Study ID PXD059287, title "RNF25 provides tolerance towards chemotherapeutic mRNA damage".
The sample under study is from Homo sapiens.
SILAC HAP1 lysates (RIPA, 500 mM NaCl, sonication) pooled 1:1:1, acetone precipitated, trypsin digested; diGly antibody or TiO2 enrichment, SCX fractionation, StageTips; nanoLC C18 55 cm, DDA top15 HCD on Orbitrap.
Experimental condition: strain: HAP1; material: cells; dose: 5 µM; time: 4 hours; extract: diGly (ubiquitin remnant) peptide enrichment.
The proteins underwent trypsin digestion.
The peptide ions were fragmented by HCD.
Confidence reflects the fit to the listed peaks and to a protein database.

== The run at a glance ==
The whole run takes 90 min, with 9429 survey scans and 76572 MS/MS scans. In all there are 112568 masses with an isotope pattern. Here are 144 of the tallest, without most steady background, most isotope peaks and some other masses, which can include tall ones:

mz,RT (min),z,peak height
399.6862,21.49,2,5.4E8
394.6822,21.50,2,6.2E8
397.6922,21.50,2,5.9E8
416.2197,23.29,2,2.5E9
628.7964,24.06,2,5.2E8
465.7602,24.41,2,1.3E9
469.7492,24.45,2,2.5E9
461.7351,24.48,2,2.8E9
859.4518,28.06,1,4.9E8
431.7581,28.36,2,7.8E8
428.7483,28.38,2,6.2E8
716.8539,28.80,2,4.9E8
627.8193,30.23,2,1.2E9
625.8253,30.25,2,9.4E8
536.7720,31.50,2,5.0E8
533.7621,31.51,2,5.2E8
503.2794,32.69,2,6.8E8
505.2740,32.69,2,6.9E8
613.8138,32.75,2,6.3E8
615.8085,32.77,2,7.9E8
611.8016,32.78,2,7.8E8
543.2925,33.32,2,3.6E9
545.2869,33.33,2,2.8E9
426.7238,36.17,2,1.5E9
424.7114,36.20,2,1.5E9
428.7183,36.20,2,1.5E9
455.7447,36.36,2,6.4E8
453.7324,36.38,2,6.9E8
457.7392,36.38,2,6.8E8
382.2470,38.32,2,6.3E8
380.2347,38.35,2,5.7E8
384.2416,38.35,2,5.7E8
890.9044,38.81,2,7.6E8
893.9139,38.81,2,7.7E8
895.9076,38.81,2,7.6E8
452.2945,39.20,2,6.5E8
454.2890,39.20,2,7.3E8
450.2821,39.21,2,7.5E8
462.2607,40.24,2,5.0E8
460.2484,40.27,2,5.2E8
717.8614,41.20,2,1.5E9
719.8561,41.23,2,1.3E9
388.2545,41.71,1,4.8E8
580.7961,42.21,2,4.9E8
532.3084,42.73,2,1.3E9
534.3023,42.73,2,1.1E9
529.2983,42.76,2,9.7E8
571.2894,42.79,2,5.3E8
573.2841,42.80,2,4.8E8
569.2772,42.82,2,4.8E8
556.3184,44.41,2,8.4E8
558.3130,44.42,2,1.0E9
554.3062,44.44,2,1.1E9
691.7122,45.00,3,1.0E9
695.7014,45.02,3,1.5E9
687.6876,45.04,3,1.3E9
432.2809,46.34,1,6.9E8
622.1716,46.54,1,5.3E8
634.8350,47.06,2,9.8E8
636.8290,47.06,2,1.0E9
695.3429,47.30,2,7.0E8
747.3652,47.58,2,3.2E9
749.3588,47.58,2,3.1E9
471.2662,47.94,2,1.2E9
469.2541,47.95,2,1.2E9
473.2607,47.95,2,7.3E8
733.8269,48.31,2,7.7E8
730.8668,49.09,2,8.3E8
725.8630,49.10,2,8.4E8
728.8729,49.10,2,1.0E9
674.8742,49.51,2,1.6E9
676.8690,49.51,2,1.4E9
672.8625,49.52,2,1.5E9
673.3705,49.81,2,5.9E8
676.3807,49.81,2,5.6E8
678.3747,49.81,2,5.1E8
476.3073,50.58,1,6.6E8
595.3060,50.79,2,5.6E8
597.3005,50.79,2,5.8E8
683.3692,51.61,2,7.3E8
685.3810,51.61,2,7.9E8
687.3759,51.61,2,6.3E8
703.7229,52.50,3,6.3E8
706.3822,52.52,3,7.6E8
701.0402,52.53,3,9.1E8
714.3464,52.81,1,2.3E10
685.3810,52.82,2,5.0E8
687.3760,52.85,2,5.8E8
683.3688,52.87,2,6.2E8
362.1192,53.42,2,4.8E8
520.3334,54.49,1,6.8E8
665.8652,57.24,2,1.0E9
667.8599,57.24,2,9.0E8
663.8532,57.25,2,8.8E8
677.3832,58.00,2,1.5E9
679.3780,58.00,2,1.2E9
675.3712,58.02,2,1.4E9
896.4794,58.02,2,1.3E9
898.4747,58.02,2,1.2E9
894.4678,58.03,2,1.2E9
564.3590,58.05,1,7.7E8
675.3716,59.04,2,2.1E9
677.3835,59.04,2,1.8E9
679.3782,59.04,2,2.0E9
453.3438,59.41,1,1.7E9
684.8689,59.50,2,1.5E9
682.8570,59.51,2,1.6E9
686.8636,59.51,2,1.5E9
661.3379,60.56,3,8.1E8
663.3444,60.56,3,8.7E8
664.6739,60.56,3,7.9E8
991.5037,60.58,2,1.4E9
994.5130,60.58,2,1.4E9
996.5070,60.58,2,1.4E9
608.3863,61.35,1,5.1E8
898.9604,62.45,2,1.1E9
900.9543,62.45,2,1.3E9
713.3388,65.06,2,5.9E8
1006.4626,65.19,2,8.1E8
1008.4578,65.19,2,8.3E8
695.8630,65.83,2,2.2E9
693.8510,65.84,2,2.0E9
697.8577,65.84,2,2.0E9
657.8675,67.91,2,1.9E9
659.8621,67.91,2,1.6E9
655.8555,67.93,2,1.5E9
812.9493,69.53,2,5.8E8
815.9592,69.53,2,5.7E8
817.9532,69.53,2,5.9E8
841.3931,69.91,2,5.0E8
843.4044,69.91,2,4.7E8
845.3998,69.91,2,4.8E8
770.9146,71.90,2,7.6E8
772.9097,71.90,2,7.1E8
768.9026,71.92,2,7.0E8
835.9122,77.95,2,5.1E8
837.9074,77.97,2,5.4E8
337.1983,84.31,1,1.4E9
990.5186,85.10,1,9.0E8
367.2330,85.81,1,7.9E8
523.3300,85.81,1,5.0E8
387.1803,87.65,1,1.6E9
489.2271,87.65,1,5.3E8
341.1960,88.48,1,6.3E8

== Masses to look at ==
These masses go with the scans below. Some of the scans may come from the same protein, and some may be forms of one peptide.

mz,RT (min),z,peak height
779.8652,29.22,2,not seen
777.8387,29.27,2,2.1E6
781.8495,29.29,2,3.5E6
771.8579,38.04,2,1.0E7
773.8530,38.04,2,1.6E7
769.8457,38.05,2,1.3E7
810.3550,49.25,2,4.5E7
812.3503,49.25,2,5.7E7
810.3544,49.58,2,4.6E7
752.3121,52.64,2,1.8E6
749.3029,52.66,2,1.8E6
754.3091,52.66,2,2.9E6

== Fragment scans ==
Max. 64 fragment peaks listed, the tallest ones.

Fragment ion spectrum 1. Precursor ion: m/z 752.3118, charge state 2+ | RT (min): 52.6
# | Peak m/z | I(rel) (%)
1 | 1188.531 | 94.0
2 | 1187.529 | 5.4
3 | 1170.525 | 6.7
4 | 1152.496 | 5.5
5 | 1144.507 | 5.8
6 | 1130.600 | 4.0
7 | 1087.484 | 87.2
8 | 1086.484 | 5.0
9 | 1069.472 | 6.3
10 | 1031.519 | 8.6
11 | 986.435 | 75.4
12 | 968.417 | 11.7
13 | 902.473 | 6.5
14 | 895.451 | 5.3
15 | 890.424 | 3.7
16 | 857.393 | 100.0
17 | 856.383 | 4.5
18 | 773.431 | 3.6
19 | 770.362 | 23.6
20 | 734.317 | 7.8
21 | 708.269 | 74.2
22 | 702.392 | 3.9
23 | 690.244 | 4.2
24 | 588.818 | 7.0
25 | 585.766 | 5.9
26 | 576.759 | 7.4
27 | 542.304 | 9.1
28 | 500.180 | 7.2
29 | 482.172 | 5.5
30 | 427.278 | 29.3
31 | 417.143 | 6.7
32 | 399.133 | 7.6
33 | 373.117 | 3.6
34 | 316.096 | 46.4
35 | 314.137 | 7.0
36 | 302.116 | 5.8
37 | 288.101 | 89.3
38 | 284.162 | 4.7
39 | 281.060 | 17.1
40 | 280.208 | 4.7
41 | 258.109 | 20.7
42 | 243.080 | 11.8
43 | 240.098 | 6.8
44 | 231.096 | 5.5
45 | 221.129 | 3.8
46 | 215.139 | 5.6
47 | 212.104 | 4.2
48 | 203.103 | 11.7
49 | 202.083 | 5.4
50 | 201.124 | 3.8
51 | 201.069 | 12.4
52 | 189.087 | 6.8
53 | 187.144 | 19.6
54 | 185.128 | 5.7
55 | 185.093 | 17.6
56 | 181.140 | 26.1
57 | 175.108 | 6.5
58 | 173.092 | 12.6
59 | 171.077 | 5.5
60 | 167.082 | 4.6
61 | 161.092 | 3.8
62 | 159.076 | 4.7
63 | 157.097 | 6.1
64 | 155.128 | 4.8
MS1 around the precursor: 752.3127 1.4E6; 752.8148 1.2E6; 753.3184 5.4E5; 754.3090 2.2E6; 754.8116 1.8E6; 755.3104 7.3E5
Top candidate: SC[+125.0477]TTESC[+125.0477]DFVR[+6.0201]
Certainty: very likely, 90%
Runners-up: nothing close
Source protein: Carnitine O-palmitoyltransferase 1, liver isoform (CPT1A, P50416)
What each peak is:
857.393 → y(6)
1188.531 → y(9)
288.101 → a(2)
1087.484 → y(8)
986.435 → y(7)
316.096 → b(2)
427.278 → y(3)
181.140 → y(1)
770.362 → y(5)
185.093 → internal-TT-18
203.103 → internal-TT
968.417 → y(7)-18
542.304 → y(4)
399.133 → b(3)-18
500.180 → b(4)-18
417.143 → b(3)
1170.525 → y(9)-18
175.108 → internal-TT-28
1069.472 → y(8)-18
585.766 → y(9)-18^2+
231.096 → internal-TE
280.208 → y(2)

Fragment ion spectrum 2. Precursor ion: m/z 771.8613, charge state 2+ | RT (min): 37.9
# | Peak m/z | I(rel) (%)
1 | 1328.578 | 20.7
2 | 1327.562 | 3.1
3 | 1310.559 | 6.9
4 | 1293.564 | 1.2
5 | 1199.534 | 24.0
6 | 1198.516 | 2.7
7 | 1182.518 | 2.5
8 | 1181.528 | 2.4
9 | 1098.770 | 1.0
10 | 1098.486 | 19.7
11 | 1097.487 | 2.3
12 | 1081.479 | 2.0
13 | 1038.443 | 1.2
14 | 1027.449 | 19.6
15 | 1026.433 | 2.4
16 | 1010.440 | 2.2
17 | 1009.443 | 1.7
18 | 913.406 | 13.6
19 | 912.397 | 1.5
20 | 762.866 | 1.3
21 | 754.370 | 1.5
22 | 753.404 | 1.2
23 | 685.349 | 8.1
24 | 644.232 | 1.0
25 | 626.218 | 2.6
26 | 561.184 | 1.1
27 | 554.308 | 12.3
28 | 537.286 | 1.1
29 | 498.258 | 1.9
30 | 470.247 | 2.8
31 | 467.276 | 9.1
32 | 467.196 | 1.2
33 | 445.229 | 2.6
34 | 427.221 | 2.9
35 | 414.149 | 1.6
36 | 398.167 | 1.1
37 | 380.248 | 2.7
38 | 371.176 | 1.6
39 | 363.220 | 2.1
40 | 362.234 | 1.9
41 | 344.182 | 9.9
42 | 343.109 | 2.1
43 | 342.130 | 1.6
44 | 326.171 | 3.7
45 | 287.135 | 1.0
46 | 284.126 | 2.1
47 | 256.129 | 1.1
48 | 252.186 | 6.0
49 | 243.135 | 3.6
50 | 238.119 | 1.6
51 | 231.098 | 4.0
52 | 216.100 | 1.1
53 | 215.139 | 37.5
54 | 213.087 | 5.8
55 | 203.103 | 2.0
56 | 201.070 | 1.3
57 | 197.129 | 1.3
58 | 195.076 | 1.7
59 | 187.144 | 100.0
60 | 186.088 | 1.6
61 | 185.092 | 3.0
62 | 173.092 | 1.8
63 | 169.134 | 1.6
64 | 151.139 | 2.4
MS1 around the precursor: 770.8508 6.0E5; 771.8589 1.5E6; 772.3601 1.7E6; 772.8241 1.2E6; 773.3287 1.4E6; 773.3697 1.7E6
Top candidate: TLETANC[+125.0477]MSSQTK[+4.0251]
Certainty: very likely, 90%
Runners-up: nothing close
Source protein: Carnitine O-palmitoyltransferase 1, liver isoform (CPT1A, P50416)
What each peak is:
187.144 → a(2)
215.139 → b(2)
1199.534 → y(10)
1328.578 → y(11)
1098.486 → y(9)
1027.449 → y(8)
913.406 → y(7)
554.308 → y(5)
344.182 → b(3)
467.276 → y(4)
685.349 → y(6)
1310.559 → y(11)-18
252.186 → y(2)
213.087 → internal-ET-18
231.098 → internal-ET
326.171 → b(3)-18
243.135 → internal-LE
427.221 → b(4)-18
380.248 → y(3)
445.229 → b(4)
1182.518 → y(10)-17
151.139 → y(1)
1181.528 → y(10)-18
1010.440 → y(8)-18 M+1
363.220 → y(3)-17
343.109 → internal-NC[+125.0477]
203.103 → internal-ET-28
362.234 → y(3)-18
498.258 → b(5)-18
173.092 → internal-TA
1009.443 → y(8)-18
186.088 → internal-AN
197.129 → b(2)-18
561.184 → internal-NC[+125.0477]MS
216.100 → internal-SQ
537.286 → y(5)-17
287.135 → internal-TAN

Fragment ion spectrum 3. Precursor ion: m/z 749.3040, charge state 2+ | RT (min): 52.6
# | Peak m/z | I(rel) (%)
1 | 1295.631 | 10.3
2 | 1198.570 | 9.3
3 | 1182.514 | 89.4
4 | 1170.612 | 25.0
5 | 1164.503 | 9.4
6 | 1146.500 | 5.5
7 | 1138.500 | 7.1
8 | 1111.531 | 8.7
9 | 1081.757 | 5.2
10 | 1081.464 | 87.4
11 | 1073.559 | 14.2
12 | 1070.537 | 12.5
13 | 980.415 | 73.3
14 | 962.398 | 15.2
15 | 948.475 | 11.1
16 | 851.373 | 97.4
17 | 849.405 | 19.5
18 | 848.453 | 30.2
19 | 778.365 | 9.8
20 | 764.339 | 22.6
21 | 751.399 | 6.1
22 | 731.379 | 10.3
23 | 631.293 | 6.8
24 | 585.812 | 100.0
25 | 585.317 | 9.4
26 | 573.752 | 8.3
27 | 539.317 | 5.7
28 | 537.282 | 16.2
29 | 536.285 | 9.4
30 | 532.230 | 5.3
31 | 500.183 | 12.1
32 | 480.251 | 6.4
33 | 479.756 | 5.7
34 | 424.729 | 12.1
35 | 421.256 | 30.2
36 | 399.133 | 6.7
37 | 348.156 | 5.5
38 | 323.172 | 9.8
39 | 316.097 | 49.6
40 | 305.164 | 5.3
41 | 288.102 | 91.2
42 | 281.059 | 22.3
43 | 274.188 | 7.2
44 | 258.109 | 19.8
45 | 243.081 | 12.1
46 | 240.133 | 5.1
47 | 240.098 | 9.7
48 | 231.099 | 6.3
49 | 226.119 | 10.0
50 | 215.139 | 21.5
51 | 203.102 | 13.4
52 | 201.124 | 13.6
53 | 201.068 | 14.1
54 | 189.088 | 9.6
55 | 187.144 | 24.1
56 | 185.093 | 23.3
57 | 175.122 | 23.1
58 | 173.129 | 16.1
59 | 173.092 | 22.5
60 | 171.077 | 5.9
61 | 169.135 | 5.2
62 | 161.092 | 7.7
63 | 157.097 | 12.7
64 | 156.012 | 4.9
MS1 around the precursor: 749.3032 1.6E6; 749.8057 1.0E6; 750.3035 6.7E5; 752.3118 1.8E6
Against scan 1, this peptide measures about 6.02 Da lighter. Shared peaks include that scan's b(2). Moved by the same mass: that scan's y(1) to 175.122, y(2) to 274.188, y(3) to 421.256, y(4) to 536.285, y(5) to 764.339.
Top candidate: SC[+125.0477]TTESC[+125.0477]DFVR
Certainty: very likely, 90%
Runners-up: nothing close
Source protein: Carnitine O-palmitoyltransferase 1, liver isoform (CPT1A, P50416)
What each peak is:
851.373 → y(6)
288.102 → a(2)
1182.514 → y(9)
1081.464 → y(8)
980.415 → y(7)
316.097 → b(2)
421.256 → y(3)
185.093 → internal-TT-18
175.122 → y(1)
764.339 → y(5)
962.398 → y(7)-18
203.102 → internal-TT
500.183 → b(4)-18
1164.503 → y(9)-18
536.285 → y(4)
274.188 → y(2)
399.133 → b(3)-18
231.099 → internal-TE
532.230 → y(8)-18^2+

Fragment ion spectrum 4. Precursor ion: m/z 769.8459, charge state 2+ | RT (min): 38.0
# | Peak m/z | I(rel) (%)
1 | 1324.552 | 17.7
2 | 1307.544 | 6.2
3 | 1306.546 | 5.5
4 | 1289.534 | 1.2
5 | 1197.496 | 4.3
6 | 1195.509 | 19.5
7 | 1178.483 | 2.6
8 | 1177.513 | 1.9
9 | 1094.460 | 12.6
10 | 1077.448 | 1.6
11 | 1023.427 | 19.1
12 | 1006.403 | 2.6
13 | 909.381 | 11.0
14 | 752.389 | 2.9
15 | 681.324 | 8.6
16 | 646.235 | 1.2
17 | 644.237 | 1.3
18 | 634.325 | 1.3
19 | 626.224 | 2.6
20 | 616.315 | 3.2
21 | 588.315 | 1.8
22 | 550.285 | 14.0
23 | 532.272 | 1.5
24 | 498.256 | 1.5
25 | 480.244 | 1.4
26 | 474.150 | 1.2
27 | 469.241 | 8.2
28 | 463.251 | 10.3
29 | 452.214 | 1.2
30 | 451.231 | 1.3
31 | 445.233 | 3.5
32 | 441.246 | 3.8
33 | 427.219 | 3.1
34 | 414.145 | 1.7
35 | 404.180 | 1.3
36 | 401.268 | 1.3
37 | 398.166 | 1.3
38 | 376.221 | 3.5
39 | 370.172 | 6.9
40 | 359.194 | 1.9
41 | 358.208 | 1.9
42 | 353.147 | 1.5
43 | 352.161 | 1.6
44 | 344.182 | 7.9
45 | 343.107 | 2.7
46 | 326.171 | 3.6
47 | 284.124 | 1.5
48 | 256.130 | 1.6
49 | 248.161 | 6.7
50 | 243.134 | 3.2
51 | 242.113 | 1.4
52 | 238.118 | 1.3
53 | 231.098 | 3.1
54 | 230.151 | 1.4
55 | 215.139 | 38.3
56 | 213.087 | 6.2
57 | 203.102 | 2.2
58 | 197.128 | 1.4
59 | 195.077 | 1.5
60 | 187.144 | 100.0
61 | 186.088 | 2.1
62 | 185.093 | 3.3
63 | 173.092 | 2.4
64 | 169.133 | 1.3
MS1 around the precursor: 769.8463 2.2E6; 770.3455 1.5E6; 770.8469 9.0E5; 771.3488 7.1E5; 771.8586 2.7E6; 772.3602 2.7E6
Relative to scan 2, the neutral mass is about 4.03 Da lighter. Shared peaks include scan 2's b(2), b(3) and b(4). Moved by the same mass: that scan's y(2) to 248.161, y(3) to 376.221, y(4) to 463.251, y(5) to 550.285, y(6) to 681.324.
Top candidate: TLETANC[+125.0477]MSSQTK
Certainty: very likely, 90%
Runners-up: nothing close
Source protein: Carnitine O-palmitoyltransferase 1, liver isoform (CPT1A, P50416)
What each peak is:
187.144 → a(2)
215.139 → b(2)
1195.509 → y(10)
1023.427 → y(8)
1324.552 → y(11)
550.285 → y(5)
1094.460 → y(9)
909.381 → y(7)
463.251 → y(4)
681.324 → y(6)
344.182 → b(3)
248.161 → y(2)
1307.544 → y(11)-18 M+1
213.087 → internal-ET-18
1306.546 → y(11)-18
326.171 → b(3)-18
445.233 → b(4)
376.221 → y(3)
243.134 → internal-LE
427.219 → b(4)-18
231.098 → internal-ET
343.107 → internal-NC[+125.0477]
1006.403 → y(8)-17
1178.483 → y(10)-17
173.092 → internal-TA
203.102 → internal-ET-28
186.088 → internal-AN
358.208 → y(3)-18
359.194 → y(3)-17
414.145 → internal-ANC[+125.0477]
532.272 → y(5)-18
498.256 → b(5)-18
230.151 → y(2)-18
197.128 → b(2)-18
404.180 → internal-SSQT
474.150 → internal-NC[+125.0477]M

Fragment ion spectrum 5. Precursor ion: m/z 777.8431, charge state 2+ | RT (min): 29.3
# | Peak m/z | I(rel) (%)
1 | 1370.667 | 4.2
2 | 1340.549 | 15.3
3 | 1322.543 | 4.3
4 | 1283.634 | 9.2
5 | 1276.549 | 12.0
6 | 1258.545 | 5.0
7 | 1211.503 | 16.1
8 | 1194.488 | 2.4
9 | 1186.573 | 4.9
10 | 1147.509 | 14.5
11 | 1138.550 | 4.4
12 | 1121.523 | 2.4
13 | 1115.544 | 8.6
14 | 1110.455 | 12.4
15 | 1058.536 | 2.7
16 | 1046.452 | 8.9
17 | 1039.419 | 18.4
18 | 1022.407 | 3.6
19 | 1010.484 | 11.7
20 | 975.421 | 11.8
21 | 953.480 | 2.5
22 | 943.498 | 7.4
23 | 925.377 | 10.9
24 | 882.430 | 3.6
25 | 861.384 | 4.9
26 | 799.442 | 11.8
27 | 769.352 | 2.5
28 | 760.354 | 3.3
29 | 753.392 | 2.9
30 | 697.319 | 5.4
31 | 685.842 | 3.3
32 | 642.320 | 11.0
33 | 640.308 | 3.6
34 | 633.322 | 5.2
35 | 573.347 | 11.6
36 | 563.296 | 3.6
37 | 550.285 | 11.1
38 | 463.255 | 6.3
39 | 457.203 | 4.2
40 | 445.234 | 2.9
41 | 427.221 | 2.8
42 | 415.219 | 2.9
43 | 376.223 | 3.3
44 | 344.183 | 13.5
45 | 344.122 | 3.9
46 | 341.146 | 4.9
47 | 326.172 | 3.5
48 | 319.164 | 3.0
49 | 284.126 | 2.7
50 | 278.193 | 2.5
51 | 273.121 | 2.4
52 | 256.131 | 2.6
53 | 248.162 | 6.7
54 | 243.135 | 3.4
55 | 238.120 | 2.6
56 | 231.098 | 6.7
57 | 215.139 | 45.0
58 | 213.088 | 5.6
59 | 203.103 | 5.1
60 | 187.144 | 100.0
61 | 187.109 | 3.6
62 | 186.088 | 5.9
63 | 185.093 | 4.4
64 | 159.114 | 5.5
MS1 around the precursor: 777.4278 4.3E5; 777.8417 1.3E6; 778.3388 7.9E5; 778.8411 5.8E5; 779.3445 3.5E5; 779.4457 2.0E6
Against scan 4, the neutral mass is about 15.99 Da heavier. Recurring here: that scan's b(2), b(3), b(4), y(2), y(3), y(4) and y(5). Moved by the same mass: that scan's y(6) to 697.319, y(7) to 925.377, y(8) to 1039.419, y(9) to 1110.455, y(10) to 1211.503.
Top candidate: TLETANC[+125.0477]M[+15.9949]SSQTK
Certainty: very likely, 90%
Runners-up: nothing close
Source protein: Carnitine O-palmitoyltransferase 1, liver isoform (CPT1A, P50416)
What each peak is:
187.144 → a(2)
215.139 → b(2)
1039.419 → y(8)
1211.503 → y(10)
1340.549 → y(11)
1147.509 → y(10)-64
344.183 → b(3)
1110.455 → y(9)
1276.549 → y(11)-64
975.421 → y(8)-64
550.285 → y(5)
925.377 → y(7)
231.098 → internal-ET
248.162 → y(2)
463.255 → y(4)
186.088 → internal-AN
213.088 → internal-ET-18
697.319 → y(6)
633.322 → y(6)-64
203.103 → internal-ET-28
861.384 → y(7)-64
1322.543 → y(11)-18
1022.407 → y(8)-17
326.172 → b(3)-18
243.135 → internal-LE
376.223 → y(3)
415.219 → internal-LETA
445.234 → b(4)
427.221 → b(4)-18
1194.488 → y(10)-17

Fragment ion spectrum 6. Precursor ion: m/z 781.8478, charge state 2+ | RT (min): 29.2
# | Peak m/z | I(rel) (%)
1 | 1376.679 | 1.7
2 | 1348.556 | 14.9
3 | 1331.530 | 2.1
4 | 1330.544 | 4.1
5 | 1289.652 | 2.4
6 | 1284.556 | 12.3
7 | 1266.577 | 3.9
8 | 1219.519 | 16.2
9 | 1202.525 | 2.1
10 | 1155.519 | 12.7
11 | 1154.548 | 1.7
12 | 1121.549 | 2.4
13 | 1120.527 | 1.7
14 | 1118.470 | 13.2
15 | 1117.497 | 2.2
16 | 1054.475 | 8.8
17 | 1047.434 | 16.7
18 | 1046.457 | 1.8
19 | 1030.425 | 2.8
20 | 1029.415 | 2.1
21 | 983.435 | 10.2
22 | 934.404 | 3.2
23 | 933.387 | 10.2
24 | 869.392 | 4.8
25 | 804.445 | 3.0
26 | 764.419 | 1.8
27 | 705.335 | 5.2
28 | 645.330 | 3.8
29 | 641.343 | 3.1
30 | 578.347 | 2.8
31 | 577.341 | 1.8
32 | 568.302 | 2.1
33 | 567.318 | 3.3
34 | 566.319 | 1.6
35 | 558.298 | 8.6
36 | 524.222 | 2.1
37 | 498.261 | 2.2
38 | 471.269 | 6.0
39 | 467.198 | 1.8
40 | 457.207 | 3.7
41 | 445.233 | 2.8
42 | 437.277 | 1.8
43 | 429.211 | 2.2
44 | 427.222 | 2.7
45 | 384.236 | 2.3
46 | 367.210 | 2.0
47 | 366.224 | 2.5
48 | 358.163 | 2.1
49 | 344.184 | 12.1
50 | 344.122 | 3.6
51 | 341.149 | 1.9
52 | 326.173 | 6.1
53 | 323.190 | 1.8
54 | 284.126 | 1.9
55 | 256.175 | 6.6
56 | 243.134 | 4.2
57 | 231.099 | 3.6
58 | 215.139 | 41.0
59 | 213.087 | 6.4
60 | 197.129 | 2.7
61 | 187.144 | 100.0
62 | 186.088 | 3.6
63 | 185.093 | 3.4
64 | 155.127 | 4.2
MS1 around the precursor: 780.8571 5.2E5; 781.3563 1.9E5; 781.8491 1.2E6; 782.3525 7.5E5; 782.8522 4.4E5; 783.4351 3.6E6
Relative to scan 5, the neutral mass is about 8.01 Da heavier. The peaks in common include scan 5's b(2), b(3) and b(4). Moved by the same mass: scan 5's y(2) to 256.175, y(3) to 384.236, y(4) to 471.269, y(5) to 558.298, y(6) to 705.335.
Top candidate: TLETANC[+125.0477]M[+15.9949]SSQTK[+8.0142]
Certainty: very likely, 90%
Runners-up: nothing close
Source protein: Carnitine O-palmitoyltransferase 1, liver isoform (CPT1A, P50416)
What each peak is:
187.144 → a(2)
215.139 → b(2)
1047.434 → y(8)
1219.519 → y(10)
1348.556 → y(11)
1118.470 → y(9)
1155.519 → y(10)-64
1284.556 → y(11)-64
344.184 → b(3)
983.435 → y(8)-64
933.387 → y(7)
1054.475 → y(9)-64
558.298 → y(5)
256.175 → y(2)
213.087 → internal-ET-18
326.173 → b(3)-18
471.269 → y(4)
705.335 → y(6)
869.392 → y(7)-64
243.134 → internal-LE
155.127 → y(1)
1330.544 → y(11)-18
231.099 → internal-ET
186.088 → internal-AN
445.233 → b(4)
197.129 → b(2)-18
427.222 → b(4)-18
366.224 → y(3)-18
384.236 → y(3)
498.261 → b(5)-18
524.222 → y(8)^2+
1331.530 → y(11)-17
1029.415 → y(8)-18
367.210 → y(3)-17
467.198 → y(7)^2+

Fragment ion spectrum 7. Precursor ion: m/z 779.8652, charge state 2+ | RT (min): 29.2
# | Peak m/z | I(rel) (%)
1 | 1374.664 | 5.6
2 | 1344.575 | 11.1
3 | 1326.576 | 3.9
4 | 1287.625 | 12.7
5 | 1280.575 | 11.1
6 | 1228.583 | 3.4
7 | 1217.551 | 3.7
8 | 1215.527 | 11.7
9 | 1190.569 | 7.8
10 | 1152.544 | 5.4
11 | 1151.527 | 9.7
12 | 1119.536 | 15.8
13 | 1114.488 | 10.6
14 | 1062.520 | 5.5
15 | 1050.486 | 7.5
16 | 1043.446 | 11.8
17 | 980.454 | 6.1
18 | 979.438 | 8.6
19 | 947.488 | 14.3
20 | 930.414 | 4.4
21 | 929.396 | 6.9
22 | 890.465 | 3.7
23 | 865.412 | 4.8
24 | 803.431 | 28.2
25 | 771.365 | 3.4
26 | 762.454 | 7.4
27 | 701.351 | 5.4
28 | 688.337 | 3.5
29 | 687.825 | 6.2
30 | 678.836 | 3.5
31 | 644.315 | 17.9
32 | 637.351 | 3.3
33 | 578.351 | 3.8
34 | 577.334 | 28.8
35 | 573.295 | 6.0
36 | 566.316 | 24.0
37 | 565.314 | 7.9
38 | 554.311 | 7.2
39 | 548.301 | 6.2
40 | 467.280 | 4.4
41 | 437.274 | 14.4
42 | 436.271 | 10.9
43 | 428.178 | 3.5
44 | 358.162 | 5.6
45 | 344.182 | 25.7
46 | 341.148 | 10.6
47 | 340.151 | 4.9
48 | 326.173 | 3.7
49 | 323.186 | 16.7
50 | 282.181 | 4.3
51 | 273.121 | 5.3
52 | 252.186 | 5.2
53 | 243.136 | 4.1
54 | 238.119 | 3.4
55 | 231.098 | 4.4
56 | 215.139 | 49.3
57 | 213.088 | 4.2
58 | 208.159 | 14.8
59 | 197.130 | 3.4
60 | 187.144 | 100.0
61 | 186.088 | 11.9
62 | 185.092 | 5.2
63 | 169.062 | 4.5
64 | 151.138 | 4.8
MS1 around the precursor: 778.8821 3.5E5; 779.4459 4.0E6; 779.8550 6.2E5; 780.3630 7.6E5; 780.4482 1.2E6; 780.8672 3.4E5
Compared with scan 5, the neutral mass is about 4.04 Da heavier. The peaks in common include scan 5's b(2) and b(3). Shifted by that mass: that scan's y(6) to 701.351, y(8) to 1043.446, y(9) to 1114.488, y(10) to 1215.527, y(11) to 1344.575.
Top candidate: TLETANC[+125.0477]M[+15.9949]SSQTK[+4.0251]
Certainty: very likely, 90%
Runners-up: nothing close
Source protein: Carnitine O-palmitoyltransferase 1, liver isoform (CPT1A, P50416)
What each peak is:
187.144 → a(2)
215.139 → b(2)
344.182 → b(3)
1043.446 → y(8)
1215.527 → y(10)
1280.575 → y(11)-64
1344.575 → y(11)
1114.488 → y(9)
1151.527 → y(10)-64
1050.486 → y(9)-64
554.311 → y(5)
929.396 → y(7)
701.351 → y(6)
252.186 → y(2)
151.138 → y(1)
467.280 → y(4)
1326.576 → y(11)-18
326.173 → b(3)-18
197.130 → b(2)-18
637.351 → y(6)-64

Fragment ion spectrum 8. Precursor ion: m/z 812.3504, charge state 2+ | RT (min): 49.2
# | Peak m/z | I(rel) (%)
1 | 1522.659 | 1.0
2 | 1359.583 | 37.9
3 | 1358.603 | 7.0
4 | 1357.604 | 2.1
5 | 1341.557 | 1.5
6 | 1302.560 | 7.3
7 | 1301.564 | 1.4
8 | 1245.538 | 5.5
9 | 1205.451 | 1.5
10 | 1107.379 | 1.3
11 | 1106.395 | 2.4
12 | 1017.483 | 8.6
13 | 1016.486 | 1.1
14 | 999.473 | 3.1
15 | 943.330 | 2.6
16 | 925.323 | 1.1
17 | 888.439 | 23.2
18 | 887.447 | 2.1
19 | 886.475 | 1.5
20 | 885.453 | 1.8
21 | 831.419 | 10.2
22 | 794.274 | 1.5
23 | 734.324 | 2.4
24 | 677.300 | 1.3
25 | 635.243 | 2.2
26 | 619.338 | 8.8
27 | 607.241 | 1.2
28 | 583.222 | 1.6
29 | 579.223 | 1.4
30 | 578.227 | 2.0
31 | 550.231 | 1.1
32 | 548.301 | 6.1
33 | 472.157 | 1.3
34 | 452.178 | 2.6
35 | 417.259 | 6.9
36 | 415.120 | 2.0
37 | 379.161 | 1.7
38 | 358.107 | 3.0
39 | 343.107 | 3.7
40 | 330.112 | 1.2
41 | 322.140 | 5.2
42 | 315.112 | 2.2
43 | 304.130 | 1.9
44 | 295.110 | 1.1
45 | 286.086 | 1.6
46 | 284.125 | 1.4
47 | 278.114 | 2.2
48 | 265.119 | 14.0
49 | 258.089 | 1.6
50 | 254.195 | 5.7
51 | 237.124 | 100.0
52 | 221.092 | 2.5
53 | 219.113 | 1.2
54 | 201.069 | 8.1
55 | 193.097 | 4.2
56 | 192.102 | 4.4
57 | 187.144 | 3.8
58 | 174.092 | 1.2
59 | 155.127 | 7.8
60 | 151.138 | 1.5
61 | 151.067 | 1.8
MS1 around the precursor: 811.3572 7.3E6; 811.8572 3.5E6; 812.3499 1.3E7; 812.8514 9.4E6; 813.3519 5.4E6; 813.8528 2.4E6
Top candidate: TYGGC[+125.0477]EGPDAMYVK[+8.0142]
Certainty: very likely, 90%
Runners-up: nothing close
Source protein: Elongin-C (ELOC, Q15369)
What each peak is:
237.124 → a(2)
1359.583 → y(12)
888.439 → y(8)
265.119 → b(2)
831.419 → y(7)
619.338 → y(5)
1017.483 → y(9)
155.127 → y(1)
1302.560 → y(11)
417.259 → y(3)
548.301 → y(4)
254.195 → y(2)
1245.538 → y(10)
322.140 → b(3)
193.097 → internal-YG-28
343.107 → internal-GGC[+125.0477]
999.473 → y(9)-18
358.107 → internal-C[+125.0477]E
221.092 → internal-YG
278.114 → internal-YGG
578.227 → internal-PDAMY
304.130 → b(3)-18
379.161 → b(4)
258.089 → internal-GC[+125.0477]-28
286.086 → internal-GC[+125.0477]
284.125 → internal-EGP
677.300 → internal-PDAMYV
330.112 → internal-C[+125.0477]E-28
295.110 → internal-MY

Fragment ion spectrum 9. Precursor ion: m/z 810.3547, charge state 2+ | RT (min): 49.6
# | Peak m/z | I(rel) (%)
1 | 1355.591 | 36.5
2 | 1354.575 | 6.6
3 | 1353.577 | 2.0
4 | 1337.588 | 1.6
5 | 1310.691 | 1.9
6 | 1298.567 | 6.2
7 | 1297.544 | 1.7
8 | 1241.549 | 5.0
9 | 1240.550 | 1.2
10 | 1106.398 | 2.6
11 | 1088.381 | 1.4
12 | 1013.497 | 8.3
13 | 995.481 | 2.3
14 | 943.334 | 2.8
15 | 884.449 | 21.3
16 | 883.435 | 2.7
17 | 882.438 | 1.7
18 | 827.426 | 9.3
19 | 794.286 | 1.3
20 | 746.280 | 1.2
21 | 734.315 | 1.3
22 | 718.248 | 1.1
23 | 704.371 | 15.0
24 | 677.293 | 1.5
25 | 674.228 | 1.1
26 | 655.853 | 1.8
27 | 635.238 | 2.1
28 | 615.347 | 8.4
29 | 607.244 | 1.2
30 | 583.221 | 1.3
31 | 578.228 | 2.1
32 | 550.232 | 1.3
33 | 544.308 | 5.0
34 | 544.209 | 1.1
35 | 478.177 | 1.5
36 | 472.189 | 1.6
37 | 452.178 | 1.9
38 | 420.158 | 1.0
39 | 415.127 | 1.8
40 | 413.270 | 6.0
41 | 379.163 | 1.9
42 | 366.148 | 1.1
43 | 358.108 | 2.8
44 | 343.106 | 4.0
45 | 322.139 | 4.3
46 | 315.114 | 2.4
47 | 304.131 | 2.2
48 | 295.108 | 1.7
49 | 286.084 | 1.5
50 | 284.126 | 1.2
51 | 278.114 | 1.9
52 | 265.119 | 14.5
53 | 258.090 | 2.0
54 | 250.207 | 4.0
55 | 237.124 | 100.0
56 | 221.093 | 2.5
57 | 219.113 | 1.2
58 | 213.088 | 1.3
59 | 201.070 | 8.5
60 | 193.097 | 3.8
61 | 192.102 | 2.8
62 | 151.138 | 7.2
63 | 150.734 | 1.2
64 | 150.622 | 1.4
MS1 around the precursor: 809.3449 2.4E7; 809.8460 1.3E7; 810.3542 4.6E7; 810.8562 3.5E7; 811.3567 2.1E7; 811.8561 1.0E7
Compared with scan 8, this peptide measures about 3.99 Da lighter. The peaks in common include scan 8's b(2), b(3) and b(4). Moved by the same mass: scan 8's y(1) to 151.138, y(2) to 250.207, y(3) to 413.270, y(4) to 544.308, y(5) to 615.347.
Top candidate: TYGGC[+125.0477]EGPDAMYVK[+4.0251]
Certainty: very likely, 90%
Runners-up: nothing close
Source protein: Elongin-C (ELOC, Q15369)
What each peak is:
237.124 → a(2)
1355.591 → y(12)
884.449 → y(8)
265.119 → b(2)
827.426 → y(7)
615.347 → y(5)
1013.497 → y(9)
151.138 → y(1)
1298.567 → y(11)
413.270 → y(3)
544.308 → y(4)
1241.549 → y(10)
322.139 → b(3)
250.207 → y(2)
343.106 → internal-GGC[+125.0477]
193.097 → internal-YG-28
358.108 → internal-C[+125.0477]E
221.093 → internal-YG
995.481 → y(9)-18
304.131 → b(3)-18
578.228 → internal-PDAMY
258.090 → internal-GC[+125.0477]-28
379.163 → b(4)
278.114 → internal-YGG
415.127 → internal-GC[+125.0477]E
1337.588 → y(12)-18
286.084 → internal-GC[+125.0477]
677.293 → internal-PDAMYV
213.088 → internal-PD
284.126 → internal-EGP
366.148 → internal-AMY
718.248 → b(6)-18

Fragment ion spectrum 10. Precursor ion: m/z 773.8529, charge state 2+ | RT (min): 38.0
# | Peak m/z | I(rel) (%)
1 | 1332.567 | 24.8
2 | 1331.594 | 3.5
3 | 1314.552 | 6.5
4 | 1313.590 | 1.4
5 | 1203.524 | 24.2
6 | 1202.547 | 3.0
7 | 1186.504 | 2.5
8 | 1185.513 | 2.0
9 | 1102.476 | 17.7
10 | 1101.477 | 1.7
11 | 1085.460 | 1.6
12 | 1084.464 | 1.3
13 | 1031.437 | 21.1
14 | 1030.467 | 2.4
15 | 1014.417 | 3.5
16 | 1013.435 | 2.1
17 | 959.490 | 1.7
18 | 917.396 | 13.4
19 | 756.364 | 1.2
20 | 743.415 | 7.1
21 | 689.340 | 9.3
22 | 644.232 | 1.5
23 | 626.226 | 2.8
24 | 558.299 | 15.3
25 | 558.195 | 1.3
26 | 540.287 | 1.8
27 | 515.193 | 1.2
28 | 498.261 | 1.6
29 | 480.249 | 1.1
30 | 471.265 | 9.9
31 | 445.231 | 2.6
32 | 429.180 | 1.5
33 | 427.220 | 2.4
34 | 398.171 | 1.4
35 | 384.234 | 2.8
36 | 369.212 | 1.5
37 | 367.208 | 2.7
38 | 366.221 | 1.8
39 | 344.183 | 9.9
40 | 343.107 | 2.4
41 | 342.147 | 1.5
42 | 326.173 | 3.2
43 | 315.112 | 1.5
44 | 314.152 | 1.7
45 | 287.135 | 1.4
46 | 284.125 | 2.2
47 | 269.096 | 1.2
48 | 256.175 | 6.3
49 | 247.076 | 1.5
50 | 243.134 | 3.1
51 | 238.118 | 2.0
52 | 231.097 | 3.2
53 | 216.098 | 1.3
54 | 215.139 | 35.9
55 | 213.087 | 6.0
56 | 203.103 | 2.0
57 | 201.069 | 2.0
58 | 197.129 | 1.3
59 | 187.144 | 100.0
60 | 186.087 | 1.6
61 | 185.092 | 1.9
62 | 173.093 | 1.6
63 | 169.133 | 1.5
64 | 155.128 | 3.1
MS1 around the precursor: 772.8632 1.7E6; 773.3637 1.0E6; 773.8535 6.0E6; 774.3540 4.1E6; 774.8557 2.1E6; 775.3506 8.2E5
Against scan 4, the neutral mass is about 8.01 Da heavier. Shared peaks include scan 4's b(2), b(3) and b(4). Moved by the same mass: scan 4's y(2) to 256.175, y(3) to 384.234, y(4) to 471.265, y(5) to 558.299, y(6) to 689.340.
Top candidate: TLETANC[+125.0477]MSSQTK[+8.0142]
Certainty: very likely, 90%
Runners-up: nothing close
Source protein: Carnitine O-palmitoyltransferase 1, liver isoform (CPT1A, P50416)
What each peak is:
187.144 → a(2)
215.139 → b(2)
1332.567 → y(11)
1203.524 → y(10)
1031.437 → y(8)
1102.476 → y(9)
558.299 → y(5)
917.396 → y(7)
344.183 → b(3)
471.265 → y(4)
689.340 → y(6)
1314.552 → y(11)-18
256.175 → y(2)
213.087 → internal-ET-18
1014.417 → y(8)-17
326.173 → b(3)-18
231.097 → internal-ET
155.128 → y(1)
243.134 → internal-LE
384.234 → y(3)
367.208 → y(3)-17
445.231 → b(4)
1186.504 → y(10)-17
343.107 → internal-NC[+125.0477]
427.220 → b(4)-18
1013.435 → y(8)-18
203.103 → internal-ET-28
1185.513 → y(10)-18
366.221 → y(3)-18
540.287 → y(5)-18
1085.460 → y(9)-17
186.087 → internal-AN
498.261 → b(5)-18
173.093 → internal-TA
315.112 → internal-NC[+125.0477]-28
287.135 → internal-TAN
216.098 → internal-SQ
197.129 → b(2)-18
1084.464 → y(9)-18
515.193 → internal-TANC[+125.0477]

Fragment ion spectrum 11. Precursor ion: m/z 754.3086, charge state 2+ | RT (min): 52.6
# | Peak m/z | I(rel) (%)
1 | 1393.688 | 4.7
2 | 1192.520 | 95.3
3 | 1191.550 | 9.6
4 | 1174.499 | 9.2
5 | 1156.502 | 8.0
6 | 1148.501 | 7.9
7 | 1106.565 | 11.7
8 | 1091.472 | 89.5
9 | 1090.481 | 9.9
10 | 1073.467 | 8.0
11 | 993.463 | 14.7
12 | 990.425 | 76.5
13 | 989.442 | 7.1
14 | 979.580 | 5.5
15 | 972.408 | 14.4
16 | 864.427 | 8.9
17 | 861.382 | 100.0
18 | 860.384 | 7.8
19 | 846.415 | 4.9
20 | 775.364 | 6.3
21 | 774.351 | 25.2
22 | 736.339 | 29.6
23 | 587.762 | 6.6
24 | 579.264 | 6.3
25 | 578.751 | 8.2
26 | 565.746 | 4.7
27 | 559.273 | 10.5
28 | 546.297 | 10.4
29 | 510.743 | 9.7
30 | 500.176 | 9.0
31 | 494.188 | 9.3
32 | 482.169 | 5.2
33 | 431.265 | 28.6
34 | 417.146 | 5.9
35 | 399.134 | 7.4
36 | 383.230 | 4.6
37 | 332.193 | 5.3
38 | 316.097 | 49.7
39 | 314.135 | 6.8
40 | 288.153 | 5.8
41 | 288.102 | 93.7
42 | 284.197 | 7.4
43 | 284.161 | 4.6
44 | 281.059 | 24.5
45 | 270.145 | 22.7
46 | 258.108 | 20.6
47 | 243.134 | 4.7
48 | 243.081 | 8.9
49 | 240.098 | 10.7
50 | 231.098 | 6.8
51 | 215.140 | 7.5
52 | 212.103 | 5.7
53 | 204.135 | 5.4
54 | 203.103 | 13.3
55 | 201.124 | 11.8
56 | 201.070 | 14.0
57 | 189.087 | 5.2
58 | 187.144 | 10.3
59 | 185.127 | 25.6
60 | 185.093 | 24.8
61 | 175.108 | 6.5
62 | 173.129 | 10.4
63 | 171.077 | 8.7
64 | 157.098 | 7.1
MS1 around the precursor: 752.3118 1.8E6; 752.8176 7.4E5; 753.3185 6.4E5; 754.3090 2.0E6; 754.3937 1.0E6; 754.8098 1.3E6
Compared with scan 3, this peptide measures about 10.01 Da heavier. The peaks in common include that scan's b(2). Shifted by that mass: scan 3's y(1) to 185.127, y(2) to 284.197, y(3) to 431.265, y(4) to 546.297, y(5) to 774.351.
Top candidate: SC[+125.0477]TTESC[+125.0477]DFVR[+10.0083]
Certainty: very likely, 90%
Runners-up: nothing close
Source protein: Carnitine O-palmitoyltransferase 1, liver isoform (CPT1A, P50416)
What each peak is:
861.382 → y(6)
1192.520 → y(9)
288.102 → a(2)
1091.472 → y(8)
990.425 → y(7)
316.097 → b(2)
431.265 → y(3)
185.127 → y(1)
774.351 → y(5)
185.093 → internal-TT-18
972.408 → y(7)-18
203.103 → internal-TT
546.297 → y(4)
1174.499 → y(9)-18
1073.467 → y(8)-18
399.134 → b(3)-18
284.197 → y(2)
231.098 → internal-TE
587.762 → y(9)-18^2+
175.108 → internal-TT-28
417.146 → b(3)

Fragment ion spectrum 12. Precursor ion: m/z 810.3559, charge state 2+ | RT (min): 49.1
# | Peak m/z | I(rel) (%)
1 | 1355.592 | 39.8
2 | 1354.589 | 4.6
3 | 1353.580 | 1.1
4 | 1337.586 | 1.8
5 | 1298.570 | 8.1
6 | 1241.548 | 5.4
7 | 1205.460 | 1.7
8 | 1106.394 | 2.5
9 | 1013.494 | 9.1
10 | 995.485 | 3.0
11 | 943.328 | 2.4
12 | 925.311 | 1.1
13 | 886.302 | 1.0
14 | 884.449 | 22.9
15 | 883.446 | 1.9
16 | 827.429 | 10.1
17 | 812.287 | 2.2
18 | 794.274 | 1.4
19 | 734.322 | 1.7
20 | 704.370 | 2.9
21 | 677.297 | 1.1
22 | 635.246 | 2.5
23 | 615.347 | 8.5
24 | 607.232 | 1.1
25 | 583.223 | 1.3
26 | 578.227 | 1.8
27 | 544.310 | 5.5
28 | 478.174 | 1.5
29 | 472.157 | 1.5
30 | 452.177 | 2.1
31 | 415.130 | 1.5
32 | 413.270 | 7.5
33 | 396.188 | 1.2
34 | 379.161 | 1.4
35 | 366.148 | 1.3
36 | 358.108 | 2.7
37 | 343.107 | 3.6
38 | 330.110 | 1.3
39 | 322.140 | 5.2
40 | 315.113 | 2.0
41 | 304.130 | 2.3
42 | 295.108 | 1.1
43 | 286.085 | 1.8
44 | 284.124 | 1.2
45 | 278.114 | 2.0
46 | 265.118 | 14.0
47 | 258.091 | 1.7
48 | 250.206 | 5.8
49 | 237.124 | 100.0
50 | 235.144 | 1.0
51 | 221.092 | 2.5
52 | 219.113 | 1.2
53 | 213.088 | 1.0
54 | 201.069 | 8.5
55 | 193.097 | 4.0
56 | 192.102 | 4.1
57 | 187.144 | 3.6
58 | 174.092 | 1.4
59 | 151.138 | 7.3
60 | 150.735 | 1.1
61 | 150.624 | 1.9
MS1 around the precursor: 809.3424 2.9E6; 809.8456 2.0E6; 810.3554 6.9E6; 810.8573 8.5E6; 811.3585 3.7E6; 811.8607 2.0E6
The same precursor as scan 9 and at about the same time. Shared peaks include that scan's y(4), y(5), y(7), y(8), y(9), y(10), y(11) and y(12).
Top candidate: TYGGC[+125.0477]EGPDAMYVK[+4.0251]
Certainty: very likely, 90%
Runners-up: nothing close
Source protein: Elongin-C (ELOC, Q15369)
What each peak is:
237.124 → a(2)
1355.592 → y(12)
884.449 → y(8)
265.118 → b(2)
827.429 → y(7)
1013.494 → y(9)
615.347 → y(5)
1298.570 → y(11)
413.270 → y(3)
151.138 → y(1)
250.206 → y(2)
544.310 → y(4)
1241.548 → y(10)
322.140 → b(3)
193.097 → internal-YG-28
343.107 → internal-GGC[+125.0477]
995.485 → y(9)-18
358.108 → internal-C[+125.0477]E
221.092 → internal-YG
304.130 → b(3)-18
278.114 → internal-YGG
578.227 → internal-PDAMY
286.085 → internal-GC[+125.0477]
1337.586 → y(12)-18
258.091 → internal-GC[+125.0477]-28
415.130 → internal-GC[+125.0477]E
379.161 → b(4)
366.148 → internal-AMY
330.110 → internal-C[+125.0477]E-28
284.124 → internal-EGP
677.297 → internal-PDAMYV
213.088 → internal-PD

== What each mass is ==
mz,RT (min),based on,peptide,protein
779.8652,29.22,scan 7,TLETANC[+125.0477]M[+15.9949]SSQTK[+4.0251],CPT1A
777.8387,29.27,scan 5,TLETANC[+125.0477]M[+15.9949]SSQTK,CPT1A
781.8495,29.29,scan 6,TLETANC[+125.0477]M[+15.9949]SSQTK[+8.0142],CPT1A
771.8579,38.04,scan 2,TLETANC[+125.0477]MSSQTK[+4.0251],CPT1A
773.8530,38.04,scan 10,TLETANC[+125.0477]MSSQTK[+8.0142],CPT1A
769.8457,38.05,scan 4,TLETANC[+125.0477]MSSQTK,CPT1A
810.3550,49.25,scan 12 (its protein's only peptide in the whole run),TYGGC[+125.0477]EGPDAMYVK[+4.0251],ELOC (rests on one peptide)
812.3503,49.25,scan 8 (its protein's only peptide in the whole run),TYGGC[+125.0477]EGPDAMYVK[+8.0142],ELOC (rests on one peptide)
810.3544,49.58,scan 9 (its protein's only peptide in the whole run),TYGGC[+125.0477]EGPDAMYVK[+4.0251],ELOC (rests on one peptide)
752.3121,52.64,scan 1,SC[+125.0477]TTESC[+125.0477]DFVR[+6.0201],CPT1A
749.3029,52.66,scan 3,SC[+125.0477]TTESC[+125.0477]DFVR,CPT1A
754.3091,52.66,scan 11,SC[+125.0477]TTESC[+125.0477]DFVR[+10.0083],CPT1A

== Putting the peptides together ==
- Scans 1, 2, 3, 4, 5, 6, 7, 10 and 11: 2 peptides of Carnitine O-palmitoyltransferase 1, liver isoform (CPT1A, P50416). These scans cover residues 90-102 and 607-617 of its 773 residues.